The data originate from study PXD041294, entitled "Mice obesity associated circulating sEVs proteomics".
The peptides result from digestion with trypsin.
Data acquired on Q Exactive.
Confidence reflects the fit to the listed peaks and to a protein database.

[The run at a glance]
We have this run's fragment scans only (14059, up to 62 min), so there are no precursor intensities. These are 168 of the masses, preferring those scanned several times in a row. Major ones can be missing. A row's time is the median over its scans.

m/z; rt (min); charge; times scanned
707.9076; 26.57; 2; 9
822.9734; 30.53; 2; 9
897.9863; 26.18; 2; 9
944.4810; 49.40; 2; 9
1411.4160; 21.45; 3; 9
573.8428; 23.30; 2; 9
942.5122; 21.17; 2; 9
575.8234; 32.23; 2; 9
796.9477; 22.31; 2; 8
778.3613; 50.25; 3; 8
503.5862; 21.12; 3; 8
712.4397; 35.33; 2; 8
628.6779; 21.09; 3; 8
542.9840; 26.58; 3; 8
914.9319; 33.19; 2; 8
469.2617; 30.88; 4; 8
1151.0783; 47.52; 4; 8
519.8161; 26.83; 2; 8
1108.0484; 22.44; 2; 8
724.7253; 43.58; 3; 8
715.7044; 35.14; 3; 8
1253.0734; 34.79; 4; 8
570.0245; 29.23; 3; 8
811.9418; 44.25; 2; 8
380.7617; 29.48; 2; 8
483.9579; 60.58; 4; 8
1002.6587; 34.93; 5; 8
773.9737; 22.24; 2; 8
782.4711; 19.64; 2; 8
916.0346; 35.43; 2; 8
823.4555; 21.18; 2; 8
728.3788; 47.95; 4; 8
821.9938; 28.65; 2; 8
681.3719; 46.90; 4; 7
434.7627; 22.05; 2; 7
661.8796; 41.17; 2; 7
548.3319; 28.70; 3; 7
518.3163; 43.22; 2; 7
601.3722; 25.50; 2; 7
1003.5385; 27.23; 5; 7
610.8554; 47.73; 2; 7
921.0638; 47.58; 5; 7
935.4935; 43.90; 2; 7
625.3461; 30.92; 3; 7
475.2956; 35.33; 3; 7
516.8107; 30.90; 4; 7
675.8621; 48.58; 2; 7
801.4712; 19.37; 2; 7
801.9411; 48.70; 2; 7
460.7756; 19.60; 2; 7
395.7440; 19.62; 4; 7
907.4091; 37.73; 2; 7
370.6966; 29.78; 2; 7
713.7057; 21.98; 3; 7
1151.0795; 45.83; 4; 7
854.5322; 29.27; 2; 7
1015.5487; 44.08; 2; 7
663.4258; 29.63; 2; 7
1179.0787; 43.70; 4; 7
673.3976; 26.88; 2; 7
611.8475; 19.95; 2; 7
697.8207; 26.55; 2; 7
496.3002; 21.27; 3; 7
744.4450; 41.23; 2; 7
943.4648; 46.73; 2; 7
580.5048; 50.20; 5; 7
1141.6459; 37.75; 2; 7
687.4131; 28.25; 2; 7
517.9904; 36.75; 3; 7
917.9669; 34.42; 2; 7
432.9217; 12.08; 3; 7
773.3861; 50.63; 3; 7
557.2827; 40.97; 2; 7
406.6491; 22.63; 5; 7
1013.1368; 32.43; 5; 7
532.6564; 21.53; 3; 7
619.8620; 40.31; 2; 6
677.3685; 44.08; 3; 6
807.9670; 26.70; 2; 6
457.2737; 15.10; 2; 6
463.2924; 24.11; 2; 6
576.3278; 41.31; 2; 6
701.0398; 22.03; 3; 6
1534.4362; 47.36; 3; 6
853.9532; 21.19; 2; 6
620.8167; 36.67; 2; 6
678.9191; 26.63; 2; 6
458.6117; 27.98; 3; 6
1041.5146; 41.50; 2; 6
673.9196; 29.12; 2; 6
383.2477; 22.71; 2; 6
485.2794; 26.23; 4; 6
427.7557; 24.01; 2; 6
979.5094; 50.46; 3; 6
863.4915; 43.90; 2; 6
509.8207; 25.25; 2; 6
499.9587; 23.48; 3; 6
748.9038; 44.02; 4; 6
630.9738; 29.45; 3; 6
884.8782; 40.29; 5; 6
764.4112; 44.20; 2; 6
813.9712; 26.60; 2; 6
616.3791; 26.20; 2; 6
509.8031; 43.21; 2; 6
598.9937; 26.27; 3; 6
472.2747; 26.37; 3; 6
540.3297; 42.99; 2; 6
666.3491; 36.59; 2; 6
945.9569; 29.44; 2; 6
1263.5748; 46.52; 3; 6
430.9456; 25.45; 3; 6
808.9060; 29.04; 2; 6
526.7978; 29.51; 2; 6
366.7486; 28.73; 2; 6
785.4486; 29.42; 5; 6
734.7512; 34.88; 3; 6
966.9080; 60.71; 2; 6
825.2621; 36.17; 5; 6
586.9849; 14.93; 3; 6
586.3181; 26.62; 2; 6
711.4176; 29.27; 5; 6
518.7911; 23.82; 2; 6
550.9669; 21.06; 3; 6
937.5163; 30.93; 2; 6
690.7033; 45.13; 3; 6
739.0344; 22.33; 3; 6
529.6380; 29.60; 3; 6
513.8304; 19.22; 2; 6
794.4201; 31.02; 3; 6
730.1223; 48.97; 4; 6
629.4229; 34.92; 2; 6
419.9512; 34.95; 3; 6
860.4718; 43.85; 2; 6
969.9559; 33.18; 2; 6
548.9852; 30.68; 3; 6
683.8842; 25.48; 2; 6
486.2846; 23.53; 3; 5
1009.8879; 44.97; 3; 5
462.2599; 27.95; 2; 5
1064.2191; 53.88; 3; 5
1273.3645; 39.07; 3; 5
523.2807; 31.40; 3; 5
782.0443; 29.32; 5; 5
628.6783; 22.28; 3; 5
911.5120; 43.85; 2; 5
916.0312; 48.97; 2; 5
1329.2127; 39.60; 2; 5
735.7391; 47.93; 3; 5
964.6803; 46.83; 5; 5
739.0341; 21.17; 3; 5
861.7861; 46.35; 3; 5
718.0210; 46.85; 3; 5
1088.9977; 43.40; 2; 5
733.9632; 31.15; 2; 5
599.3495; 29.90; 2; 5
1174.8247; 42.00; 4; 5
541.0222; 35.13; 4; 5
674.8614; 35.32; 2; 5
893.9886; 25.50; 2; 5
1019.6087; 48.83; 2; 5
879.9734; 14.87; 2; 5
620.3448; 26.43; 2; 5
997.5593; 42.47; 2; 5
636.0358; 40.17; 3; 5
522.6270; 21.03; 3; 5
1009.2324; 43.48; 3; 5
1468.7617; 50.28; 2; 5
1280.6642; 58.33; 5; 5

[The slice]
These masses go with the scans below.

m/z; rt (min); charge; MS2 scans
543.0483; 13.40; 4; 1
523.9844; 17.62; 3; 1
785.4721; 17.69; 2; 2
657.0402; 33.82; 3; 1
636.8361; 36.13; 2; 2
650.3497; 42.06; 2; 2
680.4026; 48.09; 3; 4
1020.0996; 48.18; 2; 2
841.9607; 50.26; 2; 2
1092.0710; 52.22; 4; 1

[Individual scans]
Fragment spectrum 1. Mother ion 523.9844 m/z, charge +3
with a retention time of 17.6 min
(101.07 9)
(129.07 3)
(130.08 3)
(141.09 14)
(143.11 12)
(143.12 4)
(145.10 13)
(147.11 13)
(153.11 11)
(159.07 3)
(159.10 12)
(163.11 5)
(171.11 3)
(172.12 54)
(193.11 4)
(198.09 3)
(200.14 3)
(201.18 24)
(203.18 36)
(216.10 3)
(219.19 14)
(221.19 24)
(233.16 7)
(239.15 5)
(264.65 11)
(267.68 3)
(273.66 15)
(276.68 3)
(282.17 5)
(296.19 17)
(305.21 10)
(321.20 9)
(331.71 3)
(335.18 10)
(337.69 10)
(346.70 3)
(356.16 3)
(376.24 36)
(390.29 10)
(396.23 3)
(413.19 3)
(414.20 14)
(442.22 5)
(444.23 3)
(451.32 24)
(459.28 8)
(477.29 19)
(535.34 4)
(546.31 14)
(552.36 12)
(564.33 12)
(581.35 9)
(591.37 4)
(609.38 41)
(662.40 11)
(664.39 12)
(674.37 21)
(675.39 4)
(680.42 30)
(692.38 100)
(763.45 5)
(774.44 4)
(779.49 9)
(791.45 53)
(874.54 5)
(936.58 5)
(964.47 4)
Assigned peaks: Imm-Q = 101.07, AG internal = 129.07, VA-CO internal = 143.12, GT internal = 159.07, VA internal = 171.11, SQ-H2O internal = 198.09, SQ internal = 216.10, y2-H2O++ = 267.68, y2++ = 276.68, y3-H2O++ = 296.19, intact tag = 305.21, y4-H2O++ = 331.71, b1 = 376.24, y1 = 451.32, b2-H2O = 459.28, b2 = 477.29, b3-H2O = 546.31, y2 = 552.36, b3 = 564.33, y3-H2O = 591.37, y3 = 609.38, y4-H2O = 662.40, a4 = 664.39, b4-H2O = 674.37, y4 = 680.42, b4 = 692.38, y5 = 779.49, b5 = 791.45
Best candidate: [iTRAQ8plex]-ATSQVVAGTK[iTRAQ8plex]
Assignment confidence: 0.99
Could also be: -

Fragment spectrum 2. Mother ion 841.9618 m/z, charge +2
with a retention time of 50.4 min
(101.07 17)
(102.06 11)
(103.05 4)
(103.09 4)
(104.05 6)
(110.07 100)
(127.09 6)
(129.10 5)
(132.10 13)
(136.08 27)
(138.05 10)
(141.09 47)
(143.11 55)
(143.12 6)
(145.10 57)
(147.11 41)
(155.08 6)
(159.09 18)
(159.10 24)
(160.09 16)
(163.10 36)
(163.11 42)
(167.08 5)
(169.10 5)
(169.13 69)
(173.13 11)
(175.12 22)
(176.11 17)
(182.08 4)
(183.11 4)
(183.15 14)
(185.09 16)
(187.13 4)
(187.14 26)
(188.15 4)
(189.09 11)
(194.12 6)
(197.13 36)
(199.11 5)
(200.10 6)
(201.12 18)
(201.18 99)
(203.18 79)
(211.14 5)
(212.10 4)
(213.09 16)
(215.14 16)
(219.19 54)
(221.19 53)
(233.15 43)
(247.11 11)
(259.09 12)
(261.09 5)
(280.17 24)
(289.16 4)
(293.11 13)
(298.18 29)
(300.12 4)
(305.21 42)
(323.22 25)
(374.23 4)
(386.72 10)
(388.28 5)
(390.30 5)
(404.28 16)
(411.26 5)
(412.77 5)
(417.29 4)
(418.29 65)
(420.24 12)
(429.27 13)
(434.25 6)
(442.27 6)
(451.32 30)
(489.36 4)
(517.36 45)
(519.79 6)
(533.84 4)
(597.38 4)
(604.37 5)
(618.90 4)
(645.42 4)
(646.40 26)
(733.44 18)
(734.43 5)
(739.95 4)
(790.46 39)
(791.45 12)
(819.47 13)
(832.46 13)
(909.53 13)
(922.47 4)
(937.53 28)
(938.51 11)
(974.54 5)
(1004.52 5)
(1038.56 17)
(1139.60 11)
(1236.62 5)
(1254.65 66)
Assigned peaks: Imm-E = 102.06, y1 = 132.10, y2-H2O = 215.14, y2 = 233.15, PVT-H2O internal = 280.17, PVT internal = 298.18, a1 = 390.30, y4-H2O = 411.26, b1 = 418.29, y4 = 429.27, a2 = 489.36, b2 = 517.36, b3 = 646.40, b4 = 733.44, b5 = 790.46, b6 = 937.53, b9 = 1254.65
Best candidate: [iTRAQ8plex]-LVESGFTTDPVTI
Assignment confidence: 0.99
Could also be: -

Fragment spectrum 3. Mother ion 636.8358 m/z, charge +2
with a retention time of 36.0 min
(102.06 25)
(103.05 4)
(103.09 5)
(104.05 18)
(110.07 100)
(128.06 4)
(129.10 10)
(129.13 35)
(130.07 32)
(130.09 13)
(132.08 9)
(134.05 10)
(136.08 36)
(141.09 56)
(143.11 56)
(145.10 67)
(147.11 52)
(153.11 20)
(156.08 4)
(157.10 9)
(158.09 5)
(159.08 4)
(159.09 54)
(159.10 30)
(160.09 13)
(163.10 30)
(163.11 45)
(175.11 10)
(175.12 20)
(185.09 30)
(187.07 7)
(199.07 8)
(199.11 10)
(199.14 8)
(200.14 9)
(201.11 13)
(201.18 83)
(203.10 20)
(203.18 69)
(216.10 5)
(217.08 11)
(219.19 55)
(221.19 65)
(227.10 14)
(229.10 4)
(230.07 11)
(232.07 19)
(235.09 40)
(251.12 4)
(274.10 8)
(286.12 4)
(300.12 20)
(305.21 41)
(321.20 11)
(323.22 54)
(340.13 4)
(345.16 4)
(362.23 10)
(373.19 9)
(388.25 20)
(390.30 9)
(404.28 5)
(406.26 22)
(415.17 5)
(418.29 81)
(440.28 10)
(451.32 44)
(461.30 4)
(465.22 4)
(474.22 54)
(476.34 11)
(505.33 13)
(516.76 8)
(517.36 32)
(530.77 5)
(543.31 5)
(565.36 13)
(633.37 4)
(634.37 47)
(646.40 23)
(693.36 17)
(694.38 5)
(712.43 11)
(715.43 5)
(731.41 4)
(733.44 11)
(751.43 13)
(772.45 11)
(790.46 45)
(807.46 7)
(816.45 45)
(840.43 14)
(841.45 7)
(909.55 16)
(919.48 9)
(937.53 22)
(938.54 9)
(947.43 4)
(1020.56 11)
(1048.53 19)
Relative to scan 2, the neutral mass is about 410.25 Da lighter. The peaks in common include that scan's b1, b2, b3, b4, b5 and b6.
Assigned peaks: Imm-E = 102.06, y1 = 134.05, y2-H2O = 217.08, y2 = 235.09, intact tag = 305.21, a1 = 390.30, b1 = 418.29, b2 = 517.36, b3 = 646.40, b4-H2O = 715.43, b4 = 733.44, b5-H2O = 772.45, b5 = 790.46, b6 = 937.53, b7-H2O = 1020.56
Best candidate: [iTRAQ8plex]-LVESGFTTD
Assignment confidence: 0.90
Could also be: -

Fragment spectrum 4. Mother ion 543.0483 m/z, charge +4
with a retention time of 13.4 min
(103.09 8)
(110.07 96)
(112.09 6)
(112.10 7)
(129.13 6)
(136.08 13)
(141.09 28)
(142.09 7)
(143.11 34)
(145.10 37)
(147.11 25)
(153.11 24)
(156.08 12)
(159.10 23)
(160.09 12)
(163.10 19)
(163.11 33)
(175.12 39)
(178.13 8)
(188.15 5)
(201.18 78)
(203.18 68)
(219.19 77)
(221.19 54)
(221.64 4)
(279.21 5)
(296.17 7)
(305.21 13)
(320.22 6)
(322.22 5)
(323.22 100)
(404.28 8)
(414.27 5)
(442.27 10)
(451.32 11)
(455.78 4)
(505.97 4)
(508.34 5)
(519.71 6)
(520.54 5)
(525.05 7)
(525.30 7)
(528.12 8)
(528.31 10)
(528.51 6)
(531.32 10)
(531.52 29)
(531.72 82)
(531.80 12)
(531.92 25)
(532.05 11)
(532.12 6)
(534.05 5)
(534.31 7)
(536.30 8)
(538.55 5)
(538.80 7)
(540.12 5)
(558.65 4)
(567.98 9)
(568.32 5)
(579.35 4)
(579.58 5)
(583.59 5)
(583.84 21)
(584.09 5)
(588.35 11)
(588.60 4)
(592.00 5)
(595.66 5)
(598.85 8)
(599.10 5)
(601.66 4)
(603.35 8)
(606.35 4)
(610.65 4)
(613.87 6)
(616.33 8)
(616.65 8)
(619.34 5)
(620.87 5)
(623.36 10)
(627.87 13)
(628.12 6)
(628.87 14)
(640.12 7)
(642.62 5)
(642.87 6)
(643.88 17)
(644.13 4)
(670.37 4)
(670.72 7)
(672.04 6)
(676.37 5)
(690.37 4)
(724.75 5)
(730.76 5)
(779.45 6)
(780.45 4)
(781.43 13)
Assigned peaks: no assignments
Best candidate: no peptide assigned

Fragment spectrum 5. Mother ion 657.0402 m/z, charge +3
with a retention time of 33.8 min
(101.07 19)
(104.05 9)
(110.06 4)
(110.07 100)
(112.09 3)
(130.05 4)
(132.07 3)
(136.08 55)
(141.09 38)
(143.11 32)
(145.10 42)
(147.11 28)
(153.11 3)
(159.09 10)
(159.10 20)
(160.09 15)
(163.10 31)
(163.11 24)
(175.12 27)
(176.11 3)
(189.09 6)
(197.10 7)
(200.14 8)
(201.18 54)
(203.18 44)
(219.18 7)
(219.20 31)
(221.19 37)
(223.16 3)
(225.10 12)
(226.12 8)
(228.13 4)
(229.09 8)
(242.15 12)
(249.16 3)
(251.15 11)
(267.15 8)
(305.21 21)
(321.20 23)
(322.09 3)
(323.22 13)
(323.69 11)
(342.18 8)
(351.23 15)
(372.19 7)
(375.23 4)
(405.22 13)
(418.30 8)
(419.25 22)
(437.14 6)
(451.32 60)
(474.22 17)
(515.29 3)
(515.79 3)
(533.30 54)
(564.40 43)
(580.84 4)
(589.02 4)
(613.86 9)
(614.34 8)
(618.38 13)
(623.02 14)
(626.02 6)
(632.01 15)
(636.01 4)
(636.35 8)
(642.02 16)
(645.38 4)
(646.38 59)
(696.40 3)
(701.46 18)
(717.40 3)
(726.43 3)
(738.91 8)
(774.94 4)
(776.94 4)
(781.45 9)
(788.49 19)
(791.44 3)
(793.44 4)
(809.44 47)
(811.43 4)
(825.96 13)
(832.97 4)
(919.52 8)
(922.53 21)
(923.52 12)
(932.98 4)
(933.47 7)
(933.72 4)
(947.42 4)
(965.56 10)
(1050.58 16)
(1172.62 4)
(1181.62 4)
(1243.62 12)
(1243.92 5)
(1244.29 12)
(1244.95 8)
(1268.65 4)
Assigned peaks: Imm-Q = 101.07, Imm-M = 104.05, Imm-H = 110.07, Imm-Y = 136.08, intact tag = 305.21, y3++ = 351.23, b1 = 419.25, y1 = 451.32, b2-H2O = 515.29, b2 = 533.30, y2 = 564.40, y7++ = 580.84, a3 = 618.38, b3 = 646.38, y3 = 701.46, a4 = 781.45, y4 = 788.49, b4-H2O = 791.44, b4 = 809.44, y5 = 919.52, b5 = 922.53, b6 = 1050.58, b7 = 1181.62, b8 = 1268.65
Best candidate: [iTRAQ8plex]-NNLYLQMSHLK[iTRAQ8plex]
Assignment confidence: 0.99
Could also be: -

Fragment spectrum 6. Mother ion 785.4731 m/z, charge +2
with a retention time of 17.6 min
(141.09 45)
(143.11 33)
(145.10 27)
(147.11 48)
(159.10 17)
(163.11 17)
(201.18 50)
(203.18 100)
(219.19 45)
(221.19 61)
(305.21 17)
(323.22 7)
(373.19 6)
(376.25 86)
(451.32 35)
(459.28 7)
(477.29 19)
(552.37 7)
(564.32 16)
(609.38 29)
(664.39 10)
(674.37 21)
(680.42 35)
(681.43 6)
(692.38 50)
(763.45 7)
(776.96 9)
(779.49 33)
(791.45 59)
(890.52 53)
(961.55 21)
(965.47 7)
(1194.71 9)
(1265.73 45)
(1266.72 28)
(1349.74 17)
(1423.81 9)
Same neutral mass as scan 1, in a different charge state and at about the same time. Recurring here: scan 1's b3, b4, b5, y1, y2, y3, y4 and y5.
Assigned peaks: intact tag = 305.21, b1 = 376.25, y1 = 451.32, b2-H2O = 459.28, b2 = 477.29, y2 = 552.37, b3 = 564.32, y3 = 609.38, a4 = 664.39, b4-H2O = 674.37, y4 = 680.42, b4 = 692.38, a5 = 763.45, p-NH3++ = 776.96, y5 = 779.49, b5 = 791.45, b6 = 890.52, b7 = 961.55, y9 = 1194.71
Best candidate: [iTRAQ8plex]-ATSQVVAGTK[iTRAQ8plex]
Assignment confidence: 0.99
Could also be: -

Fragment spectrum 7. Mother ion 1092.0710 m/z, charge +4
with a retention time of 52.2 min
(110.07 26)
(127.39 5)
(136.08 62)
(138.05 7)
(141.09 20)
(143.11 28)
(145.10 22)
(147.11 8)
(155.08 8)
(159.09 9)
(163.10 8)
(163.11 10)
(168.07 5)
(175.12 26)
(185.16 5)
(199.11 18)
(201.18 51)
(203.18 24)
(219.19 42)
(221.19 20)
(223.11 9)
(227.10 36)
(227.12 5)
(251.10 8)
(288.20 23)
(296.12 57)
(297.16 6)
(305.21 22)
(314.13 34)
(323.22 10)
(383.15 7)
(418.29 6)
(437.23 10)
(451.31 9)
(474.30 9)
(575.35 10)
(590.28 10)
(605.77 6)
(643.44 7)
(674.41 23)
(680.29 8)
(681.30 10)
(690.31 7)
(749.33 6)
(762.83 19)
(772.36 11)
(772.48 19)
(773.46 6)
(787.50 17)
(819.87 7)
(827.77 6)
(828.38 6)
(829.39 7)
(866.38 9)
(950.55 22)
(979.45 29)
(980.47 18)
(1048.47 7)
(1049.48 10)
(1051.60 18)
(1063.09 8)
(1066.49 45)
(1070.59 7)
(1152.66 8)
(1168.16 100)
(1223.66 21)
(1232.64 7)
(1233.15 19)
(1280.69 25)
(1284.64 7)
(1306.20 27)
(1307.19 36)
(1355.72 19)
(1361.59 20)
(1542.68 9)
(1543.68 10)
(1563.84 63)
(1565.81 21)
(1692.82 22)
Assigned peaks: Imm-H = 110.07, Imm-Y = 136.08, PG internal = 155.08, Imm-W = 159.09, y1 = 175.12, PE-CO internal = 199.11, SY-CO internal = 223.11, PE internal = 227.10, SY internal = 251.10, y2 = 288.20, SPE-H2O internal = 296.12, intact tag = 305.21, SPE internal = 314.13, b3 = 437.23, y4 = 474.30, y5 = 575.35, b5-H2O = 590.28, PLK[iTRAQ8plex] internal = 643.44, y6 = 674.41, b12-H2O++ = 681.30, b12++ = 690.31, b13-H2O++ = 762.83, EPLK[iTRAQ8plex] internal = 772.48, y7 = 787.50, b14-NH3++ = 819.87, b14++ = 828.38, b7 = 866.38, y8 = 950.55, b8 = 979.45, b9-H2O = 1048.47, y9 = 1051.60, y17++ = 1063.09, b9 = 1066.49, y10 = 1152.66, y19++ = 1168.16, y20-H2O++ = 1223.66, y21++ = 1306.20, b12-H2O = 1361.59, b13 = 1542.68, b13 isotope = 1543.68, y15 = 1563.84
Best candidate: WLHGNEELSPESYLVFEPLK[iTRAQ8plex]EPGEGATTYLVTSVLR
Assignment confidence: 0.99
Could also be: -

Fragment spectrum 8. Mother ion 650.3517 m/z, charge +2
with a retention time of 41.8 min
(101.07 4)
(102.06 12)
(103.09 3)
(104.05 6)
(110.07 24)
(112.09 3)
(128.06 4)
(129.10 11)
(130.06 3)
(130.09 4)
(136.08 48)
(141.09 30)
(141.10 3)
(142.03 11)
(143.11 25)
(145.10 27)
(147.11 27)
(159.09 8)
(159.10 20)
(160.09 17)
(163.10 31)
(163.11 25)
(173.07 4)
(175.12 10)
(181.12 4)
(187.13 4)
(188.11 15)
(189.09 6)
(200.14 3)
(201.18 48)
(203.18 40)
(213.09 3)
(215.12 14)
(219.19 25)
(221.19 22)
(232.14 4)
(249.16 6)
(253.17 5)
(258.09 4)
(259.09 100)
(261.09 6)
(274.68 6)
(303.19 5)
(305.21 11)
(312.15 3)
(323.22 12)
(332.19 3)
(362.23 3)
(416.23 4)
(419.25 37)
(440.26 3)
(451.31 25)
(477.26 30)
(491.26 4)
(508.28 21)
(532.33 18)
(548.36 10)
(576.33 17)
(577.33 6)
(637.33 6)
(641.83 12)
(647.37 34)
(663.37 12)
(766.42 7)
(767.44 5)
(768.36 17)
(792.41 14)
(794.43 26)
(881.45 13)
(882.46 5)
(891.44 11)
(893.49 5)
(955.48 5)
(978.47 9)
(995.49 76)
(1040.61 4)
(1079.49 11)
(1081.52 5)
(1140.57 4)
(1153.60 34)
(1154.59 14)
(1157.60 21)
Assigned peaks: Imm-E = 102.06, Imm-M = 104.05, Imm-R-NH3 = 112.09, Imm-Y = 136.08, y2-NH3 = 215.12, y2 = 232.14, intact tag = 305.21, b1 = 419.25, y4-NH3 = 491.26, y4 = 508.28, b2 = 532.33, y5 = 637.33, p-NH3++ = 641.83, b3 = 663.37, y6 = 768.36, b4 = 792.41, y7 = 881.45, b5 = 955.48
Best candidate: [iTRAQ8plex]-NIMEYLRG
Assignment confidence: 0.99
Could also be: -

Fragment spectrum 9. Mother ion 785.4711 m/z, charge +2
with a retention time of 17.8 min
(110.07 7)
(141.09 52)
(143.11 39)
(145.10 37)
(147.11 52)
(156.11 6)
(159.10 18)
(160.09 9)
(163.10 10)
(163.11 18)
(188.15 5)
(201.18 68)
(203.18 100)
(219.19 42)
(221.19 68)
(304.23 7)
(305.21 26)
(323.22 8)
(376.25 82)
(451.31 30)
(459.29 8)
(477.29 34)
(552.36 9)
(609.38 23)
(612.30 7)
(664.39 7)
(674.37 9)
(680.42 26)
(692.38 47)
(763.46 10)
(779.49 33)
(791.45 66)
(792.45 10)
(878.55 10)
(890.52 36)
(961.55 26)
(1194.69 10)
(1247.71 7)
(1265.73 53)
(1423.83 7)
The same neutral mass as scan 1, at another charge and at about the same time. The peaks in common include that scan's b2, b4, b5, y1, y2, y3, y4 and y5.
Assigned peaks: intact tag = 305.21, b1 = 376.25, y1 = 451.31, b2-H2O = 459.29, b2 = 477.29, y2 = 552.36, y3 = 609.38, a4 = 664.39, b4-H2O = 674.37, y4 = 680.42, b4 = 692.38, a5 = 763.46, y5 = 779.49, b5 = 791.45, y6 = 878.55, b6 = 890.52, b7 = 961.55, y9 = 1194.69
Best candidate: [iTRAQ8plex]-ATSQVVAGTK[iTRAQ8plex]
Assignment confidence: 0.99
Could also be: -

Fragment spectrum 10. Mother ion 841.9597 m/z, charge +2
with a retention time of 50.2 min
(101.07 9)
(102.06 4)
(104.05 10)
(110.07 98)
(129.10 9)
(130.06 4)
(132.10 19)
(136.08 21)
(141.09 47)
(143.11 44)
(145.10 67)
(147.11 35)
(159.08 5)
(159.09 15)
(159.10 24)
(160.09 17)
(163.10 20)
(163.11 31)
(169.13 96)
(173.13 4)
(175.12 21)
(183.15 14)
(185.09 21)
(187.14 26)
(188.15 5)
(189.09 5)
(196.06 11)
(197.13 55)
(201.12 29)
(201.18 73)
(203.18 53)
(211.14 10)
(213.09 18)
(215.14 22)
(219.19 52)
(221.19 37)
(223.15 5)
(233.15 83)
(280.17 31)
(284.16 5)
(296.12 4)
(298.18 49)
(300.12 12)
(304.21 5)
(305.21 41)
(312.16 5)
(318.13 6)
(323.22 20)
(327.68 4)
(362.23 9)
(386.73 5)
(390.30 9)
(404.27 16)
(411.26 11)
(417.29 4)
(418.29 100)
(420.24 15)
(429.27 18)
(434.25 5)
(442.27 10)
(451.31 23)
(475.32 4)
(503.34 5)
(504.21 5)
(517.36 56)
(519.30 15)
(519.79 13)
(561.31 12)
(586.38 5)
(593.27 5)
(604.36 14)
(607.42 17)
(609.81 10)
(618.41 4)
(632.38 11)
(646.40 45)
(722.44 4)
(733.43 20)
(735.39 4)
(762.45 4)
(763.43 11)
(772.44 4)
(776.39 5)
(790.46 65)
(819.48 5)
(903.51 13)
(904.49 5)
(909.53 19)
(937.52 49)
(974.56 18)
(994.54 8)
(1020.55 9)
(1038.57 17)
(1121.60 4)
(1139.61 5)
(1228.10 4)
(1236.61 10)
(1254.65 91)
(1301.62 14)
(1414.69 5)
Same precursor as scan 2 and at about the same time. The peaks in common include scan 2's b3, b4, b5, b6, b9, y1, y2 and y4.
Assigned peaks: Imm-E = 102.06, y1 = 132.10, y2-H2O = 215.14, y2 = 233.15, PVT-H2O internal = 280.17, PVT internal = 298.18, TTD-H2O internal = 300.12, intact tag = 305.21, DPV internal = 312.16, TTD internal = 318.13, a1 = 390.30, y4-H2O = 411.26, b1 = 418.29, y4 = 429.27, b2 = 517.36, a3 = 618.41, b3 = 646.40, b4 = 733.43, b5-H2O = 772.44, b5 = 790.46, a6 = 909.53, b6 = 937.52, b7-H2O = 1020.55, b7 = 1038.57, b8-H2O = 1121.60, b8 = 1139.61, b9 = 1254.65
Best candidate: [iTRAQ8plex]-LVESGFTTDPVTI
Assignment confidence: 0.99
Could also be: -

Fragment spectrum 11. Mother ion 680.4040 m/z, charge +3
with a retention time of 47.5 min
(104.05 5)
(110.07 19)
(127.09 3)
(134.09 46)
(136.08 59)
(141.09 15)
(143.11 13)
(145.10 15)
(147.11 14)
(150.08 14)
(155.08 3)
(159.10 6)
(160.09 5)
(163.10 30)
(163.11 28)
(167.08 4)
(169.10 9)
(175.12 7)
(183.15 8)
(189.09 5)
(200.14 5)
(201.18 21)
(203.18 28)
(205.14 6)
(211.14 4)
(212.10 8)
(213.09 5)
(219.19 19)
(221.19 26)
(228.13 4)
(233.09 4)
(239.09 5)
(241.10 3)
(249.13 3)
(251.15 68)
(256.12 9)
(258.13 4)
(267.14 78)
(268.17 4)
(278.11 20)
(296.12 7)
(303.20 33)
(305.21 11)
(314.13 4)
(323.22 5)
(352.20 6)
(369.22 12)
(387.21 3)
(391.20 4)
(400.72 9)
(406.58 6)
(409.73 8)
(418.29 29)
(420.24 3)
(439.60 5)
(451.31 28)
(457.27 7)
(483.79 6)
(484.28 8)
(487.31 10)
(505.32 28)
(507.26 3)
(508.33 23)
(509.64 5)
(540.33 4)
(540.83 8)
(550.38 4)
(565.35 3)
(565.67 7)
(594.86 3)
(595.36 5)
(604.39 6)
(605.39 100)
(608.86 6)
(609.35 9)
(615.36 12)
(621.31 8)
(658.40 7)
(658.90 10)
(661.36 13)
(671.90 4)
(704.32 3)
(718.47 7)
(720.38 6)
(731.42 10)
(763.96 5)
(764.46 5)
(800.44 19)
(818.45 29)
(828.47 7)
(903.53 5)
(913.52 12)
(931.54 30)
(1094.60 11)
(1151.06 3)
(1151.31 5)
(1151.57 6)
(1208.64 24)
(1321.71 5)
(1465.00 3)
Assigned peaks: Imm-Y = 136.08, LPG internal = 268.17, SPQ[Deamidated]-H2O internal = 296.12, y3++ = 303.20, intact tag = 305.21, SPQ[Deamidated] internal = 314.13, IYN internal = 391.20, b1 = 418.29, y1 = 451.31, b2-H2O = 487.31, b2 = 505.32, y2 = 508.33, y3 = 605.39, PQ[Deamidated]SIYN internal = 704.32, y4 = 718.47, b4 = 731.42, b5-H2O = 800.44, b5 = 818.45, b6-H2O = 913.52, b6 = 931.54, b7 = 1094.60, b8 = 1208.64, b9 = 1321.71
Best candidate: [iTRAQ8plex]-LSPQ[Deamidated]SIYNLLPGK[iTRAQ8plex]
Assignment confidence: 0.98
Could also be: -

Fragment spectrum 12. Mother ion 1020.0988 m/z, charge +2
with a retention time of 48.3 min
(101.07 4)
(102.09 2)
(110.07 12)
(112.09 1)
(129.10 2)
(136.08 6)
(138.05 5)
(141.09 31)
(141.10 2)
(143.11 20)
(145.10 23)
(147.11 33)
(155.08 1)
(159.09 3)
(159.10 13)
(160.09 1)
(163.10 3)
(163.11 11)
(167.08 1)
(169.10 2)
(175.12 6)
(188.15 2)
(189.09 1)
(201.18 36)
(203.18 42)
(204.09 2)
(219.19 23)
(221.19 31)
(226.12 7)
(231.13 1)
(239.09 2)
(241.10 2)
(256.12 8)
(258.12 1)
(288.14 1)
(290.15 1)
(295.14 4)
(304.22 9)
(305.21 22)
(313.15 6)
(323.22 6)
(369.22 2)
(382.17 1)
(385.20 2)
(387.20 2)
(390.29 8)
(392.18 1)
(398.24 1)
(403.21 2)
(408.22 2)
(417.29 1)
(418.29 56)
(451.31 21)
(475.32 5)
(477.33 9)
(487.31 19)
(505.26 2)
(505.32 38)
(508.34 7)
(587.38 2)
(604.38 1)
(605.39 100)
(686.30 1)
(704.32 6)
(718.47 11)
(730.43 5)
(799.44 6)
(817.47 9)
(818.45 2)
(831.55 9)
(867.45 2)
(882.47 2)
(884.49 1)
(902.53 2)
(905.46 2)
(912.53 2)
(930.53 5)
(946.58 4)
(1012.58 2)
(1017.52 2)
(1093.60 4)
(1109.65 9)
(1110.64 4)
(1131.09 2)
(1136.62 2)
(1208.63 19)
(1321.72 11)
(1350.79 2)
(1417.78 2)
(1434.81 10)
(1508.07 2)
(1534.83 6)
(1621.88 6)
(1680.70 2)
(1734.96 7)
Same neutral mass as scan 11, in a different charge state. A modification may sit on another residue here, which would move the fragments between the two sites. The peaks in common include scan 11's b1, b2, b8, b9, y1, y2, y3 and y4.
Assigned peaks: Imm-Q = 101.07, Imm-Y = 136.08, PQ internal = 226.12, SPQ-H2O internal = 295.14, intact tag = 305.21, SPQ internal = 313.15, a1 = 390.29, b1 = 418.29, y1 = 451.31, a2 = 477.33, b2-H2O = 487.31, IYN[Deamidated]L internal = 505.26, b2 = 505.32, y2 = 508.34, y3-H2O = 587.38, y3 = 605.39, PQSIYN[Deamidated] internal = 704.32, y4 = 718.47, b4 = 730.43, b5-H2O = 799.44, b5 = 817.47, y5 = 831.55, b6-H2O = 912.53, b6 = 930.53, y6 = 946.58, b7 = 1093.60, y7 = 1109.65, b8 = 1208.63, b9 = 1321.72, b10-NH3 = 1417.78, b10 = 1434.81, y12 = 1621.88
Best candidate: [iTRAQ8plex]-LSPQSIYN[Deamidated]LLPGK[iTRAQ8plex]
Assignment confidence: 0.99
Could also be: -

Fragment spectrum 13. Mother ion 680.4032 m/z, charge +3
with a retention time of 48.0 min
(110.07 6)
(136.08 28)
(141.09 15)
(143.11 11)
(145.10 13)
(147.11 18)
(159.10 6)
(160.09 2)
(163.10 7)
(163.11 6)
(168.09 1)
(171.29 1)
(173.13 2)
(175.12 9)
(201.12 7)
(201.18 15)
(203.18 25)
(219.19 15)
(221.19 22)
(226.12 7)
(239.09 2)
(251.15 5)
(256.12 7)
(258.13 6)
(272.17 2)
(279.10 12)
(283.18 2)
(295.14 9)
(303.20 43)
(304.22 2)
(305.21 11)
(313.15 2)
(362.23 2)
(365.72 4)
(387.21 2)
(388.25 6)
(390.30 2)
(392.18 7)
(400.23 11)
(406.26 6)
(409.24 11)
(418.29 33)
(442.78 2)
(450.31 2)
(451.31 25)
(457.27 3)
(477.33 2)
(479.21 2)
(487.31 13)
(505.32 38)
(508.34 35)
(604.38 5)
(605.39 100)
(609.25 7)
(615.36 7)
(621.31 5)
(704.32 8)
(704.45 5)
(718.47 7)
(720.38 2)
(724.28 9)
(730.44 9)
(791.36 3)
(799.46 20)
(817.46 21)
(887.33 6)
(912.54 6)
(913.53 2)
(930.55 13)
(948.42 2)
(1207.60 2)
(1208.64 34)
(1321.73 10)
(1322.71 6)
The same precursor as scan 11 and at about the same time. A modification may sit on another residue here, which would move the fragments between the two sites. Recurring here: scan 11's b2, b8, b9, y1, y2, y3, y3++ and y4.
Assigned peaks: Imm-Y = 136.08, SI-CO internal = 173.13, SI internal = 201.12, PQ internal = 226.12, YN[Deamidated] internal = 279.10, SPQ-H2O internal = 295.14, y3++ = 303.20, intact tag = 305.21, SPQ internal = 313.15, a1 = 390.30, IYN[Deamidated] internal = 392.18, b1 = 418.29, y1 = 451.31, a2 = 477.33, SIYN[Deamidated] internal = 479.21, b2-H2O = 487.31, b2 = 505.32, y2 = 508.34, y3 = 605.39, PQSIYN[Deamidated] internal = 704.32, y4 = 718.47, b4 = 730.44, b5-H2O = 799.46, b5 = 817.46, b6-H2O = 912.54, b6-NH3 = 913.53, b6 = 930.55, b8 = 1208.64, b9 = 1321.73
Best candidate: [iTRAQ8plex]-LSPQSIYN[Deamidated]LLPGK[iTRAQ8plex]
Assignment confidence: 0.90
Could also be: -

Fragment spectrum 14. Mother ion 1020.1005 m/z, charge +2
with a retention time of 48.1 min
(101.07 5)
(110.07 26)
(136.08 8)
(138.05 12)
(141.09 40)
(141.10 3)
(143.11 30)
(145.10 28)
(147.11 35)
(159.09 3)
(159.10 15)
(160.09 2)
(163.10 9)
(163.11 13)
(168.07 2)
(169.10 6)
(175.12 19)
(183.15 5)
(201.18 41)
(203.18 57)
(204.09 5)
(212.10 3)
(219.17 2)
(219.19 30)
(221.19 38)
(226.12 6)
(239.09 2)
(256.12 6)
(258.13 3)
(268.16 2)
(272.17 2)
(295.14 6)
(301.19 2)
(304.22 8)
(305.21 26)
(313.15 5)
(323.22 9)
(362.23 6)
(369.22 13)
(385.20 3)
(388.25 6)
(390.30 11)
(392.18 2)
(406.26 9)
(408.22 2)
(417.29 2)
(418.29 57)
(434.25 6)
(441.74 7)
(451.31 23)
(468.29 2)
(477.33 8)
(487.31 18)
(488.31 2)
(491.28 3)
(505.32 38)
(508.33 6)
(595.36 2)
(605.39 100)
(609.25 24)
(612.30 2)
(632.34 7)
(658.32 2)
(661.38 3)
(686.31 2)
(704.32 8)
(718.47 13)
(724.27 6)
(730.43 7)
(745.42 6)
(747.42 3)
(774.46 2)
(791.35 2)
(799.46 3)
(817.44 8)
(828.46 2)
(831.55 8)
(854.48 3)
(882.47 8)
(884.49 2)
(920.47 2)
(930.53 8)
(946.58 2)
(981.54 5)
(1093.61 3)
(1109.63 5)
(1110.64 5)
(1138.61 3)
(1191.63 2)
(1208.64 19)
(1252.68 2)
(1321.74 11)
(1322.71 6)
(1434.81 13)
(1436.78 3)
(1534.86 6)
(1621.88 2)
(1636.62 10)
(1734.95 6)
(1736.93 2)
Same neutral mass as scan 13, at another charge and at about the same time. Recurring here: scan 13's b2, b4, b8, b9, y1, y2, y3 and y4.
Assigned peaks: Imm-Q = 101.07, Imm-Y = 136.08, LPG internal = 268.16, SPQ-H2O internal = 295.14, SPQ internal = 313.15, a1 = 390.30, b1 = 418.29, y1 = 451.31, a2 = 477.33, b2-H2O = 487.31, b2 = 505.32, y2 = 508.33, y3 = 605.39, PQSIYN[Deamidated] internal = 704.32, y4 = 718.47, b4 = 730.43, b5-H2O = 799.46, y5 = 831.55, y6 = 946.58, b7 = 1093.61, y7 = 1109.63, y7 isotope = 1110.64, b8 = 1208.64, b9 = 1321.74, b10 = 1434.81, y11 = 1534.86, y12 = 1621.88
Best candidate: [iTRAQ8plex]-LSPQSIYN[Deamidated]LLPGK[iTRAQ8plex]
Assignment confidence: 0.99
Could also be: -

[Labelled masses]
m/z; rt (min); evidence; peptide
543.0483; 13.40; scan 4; no label
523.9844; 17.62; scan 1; [iTRAQ8plex]-ATSQVVAGTK[iTRAQ8plex]
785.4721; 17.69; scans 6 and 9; [iTRAQ8plex]-ATSQVVAGTK[iTRAQ8plex]
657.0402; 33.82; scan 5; [iTRAQ8plex]-NNLYLQMSHLK[iTRAQ8plex]
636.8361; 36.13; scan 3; [iTRAQ8plex]-LVESGFTTD
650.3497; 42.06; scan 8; [iTRAQ8plex]-NIMEYLRG
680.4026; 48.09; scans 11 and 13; [iTRAQ8plex]-LSPQ[Deamidated]SIYNLLPGK[iTRAQ8plex]
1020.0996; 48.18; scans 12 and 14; [iTRAQ8plex]-LSPQSIYN[Deamidated]LLPGK[iTRAQ8plex]
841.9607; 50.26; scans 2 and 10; [iTRAQ8plex]-LVESGFTTDPVTI
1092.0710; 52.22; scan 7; WLHGNEELSPESYLVFEPLK[iTRAQ8plex]EPGEGATTYLVTSVLR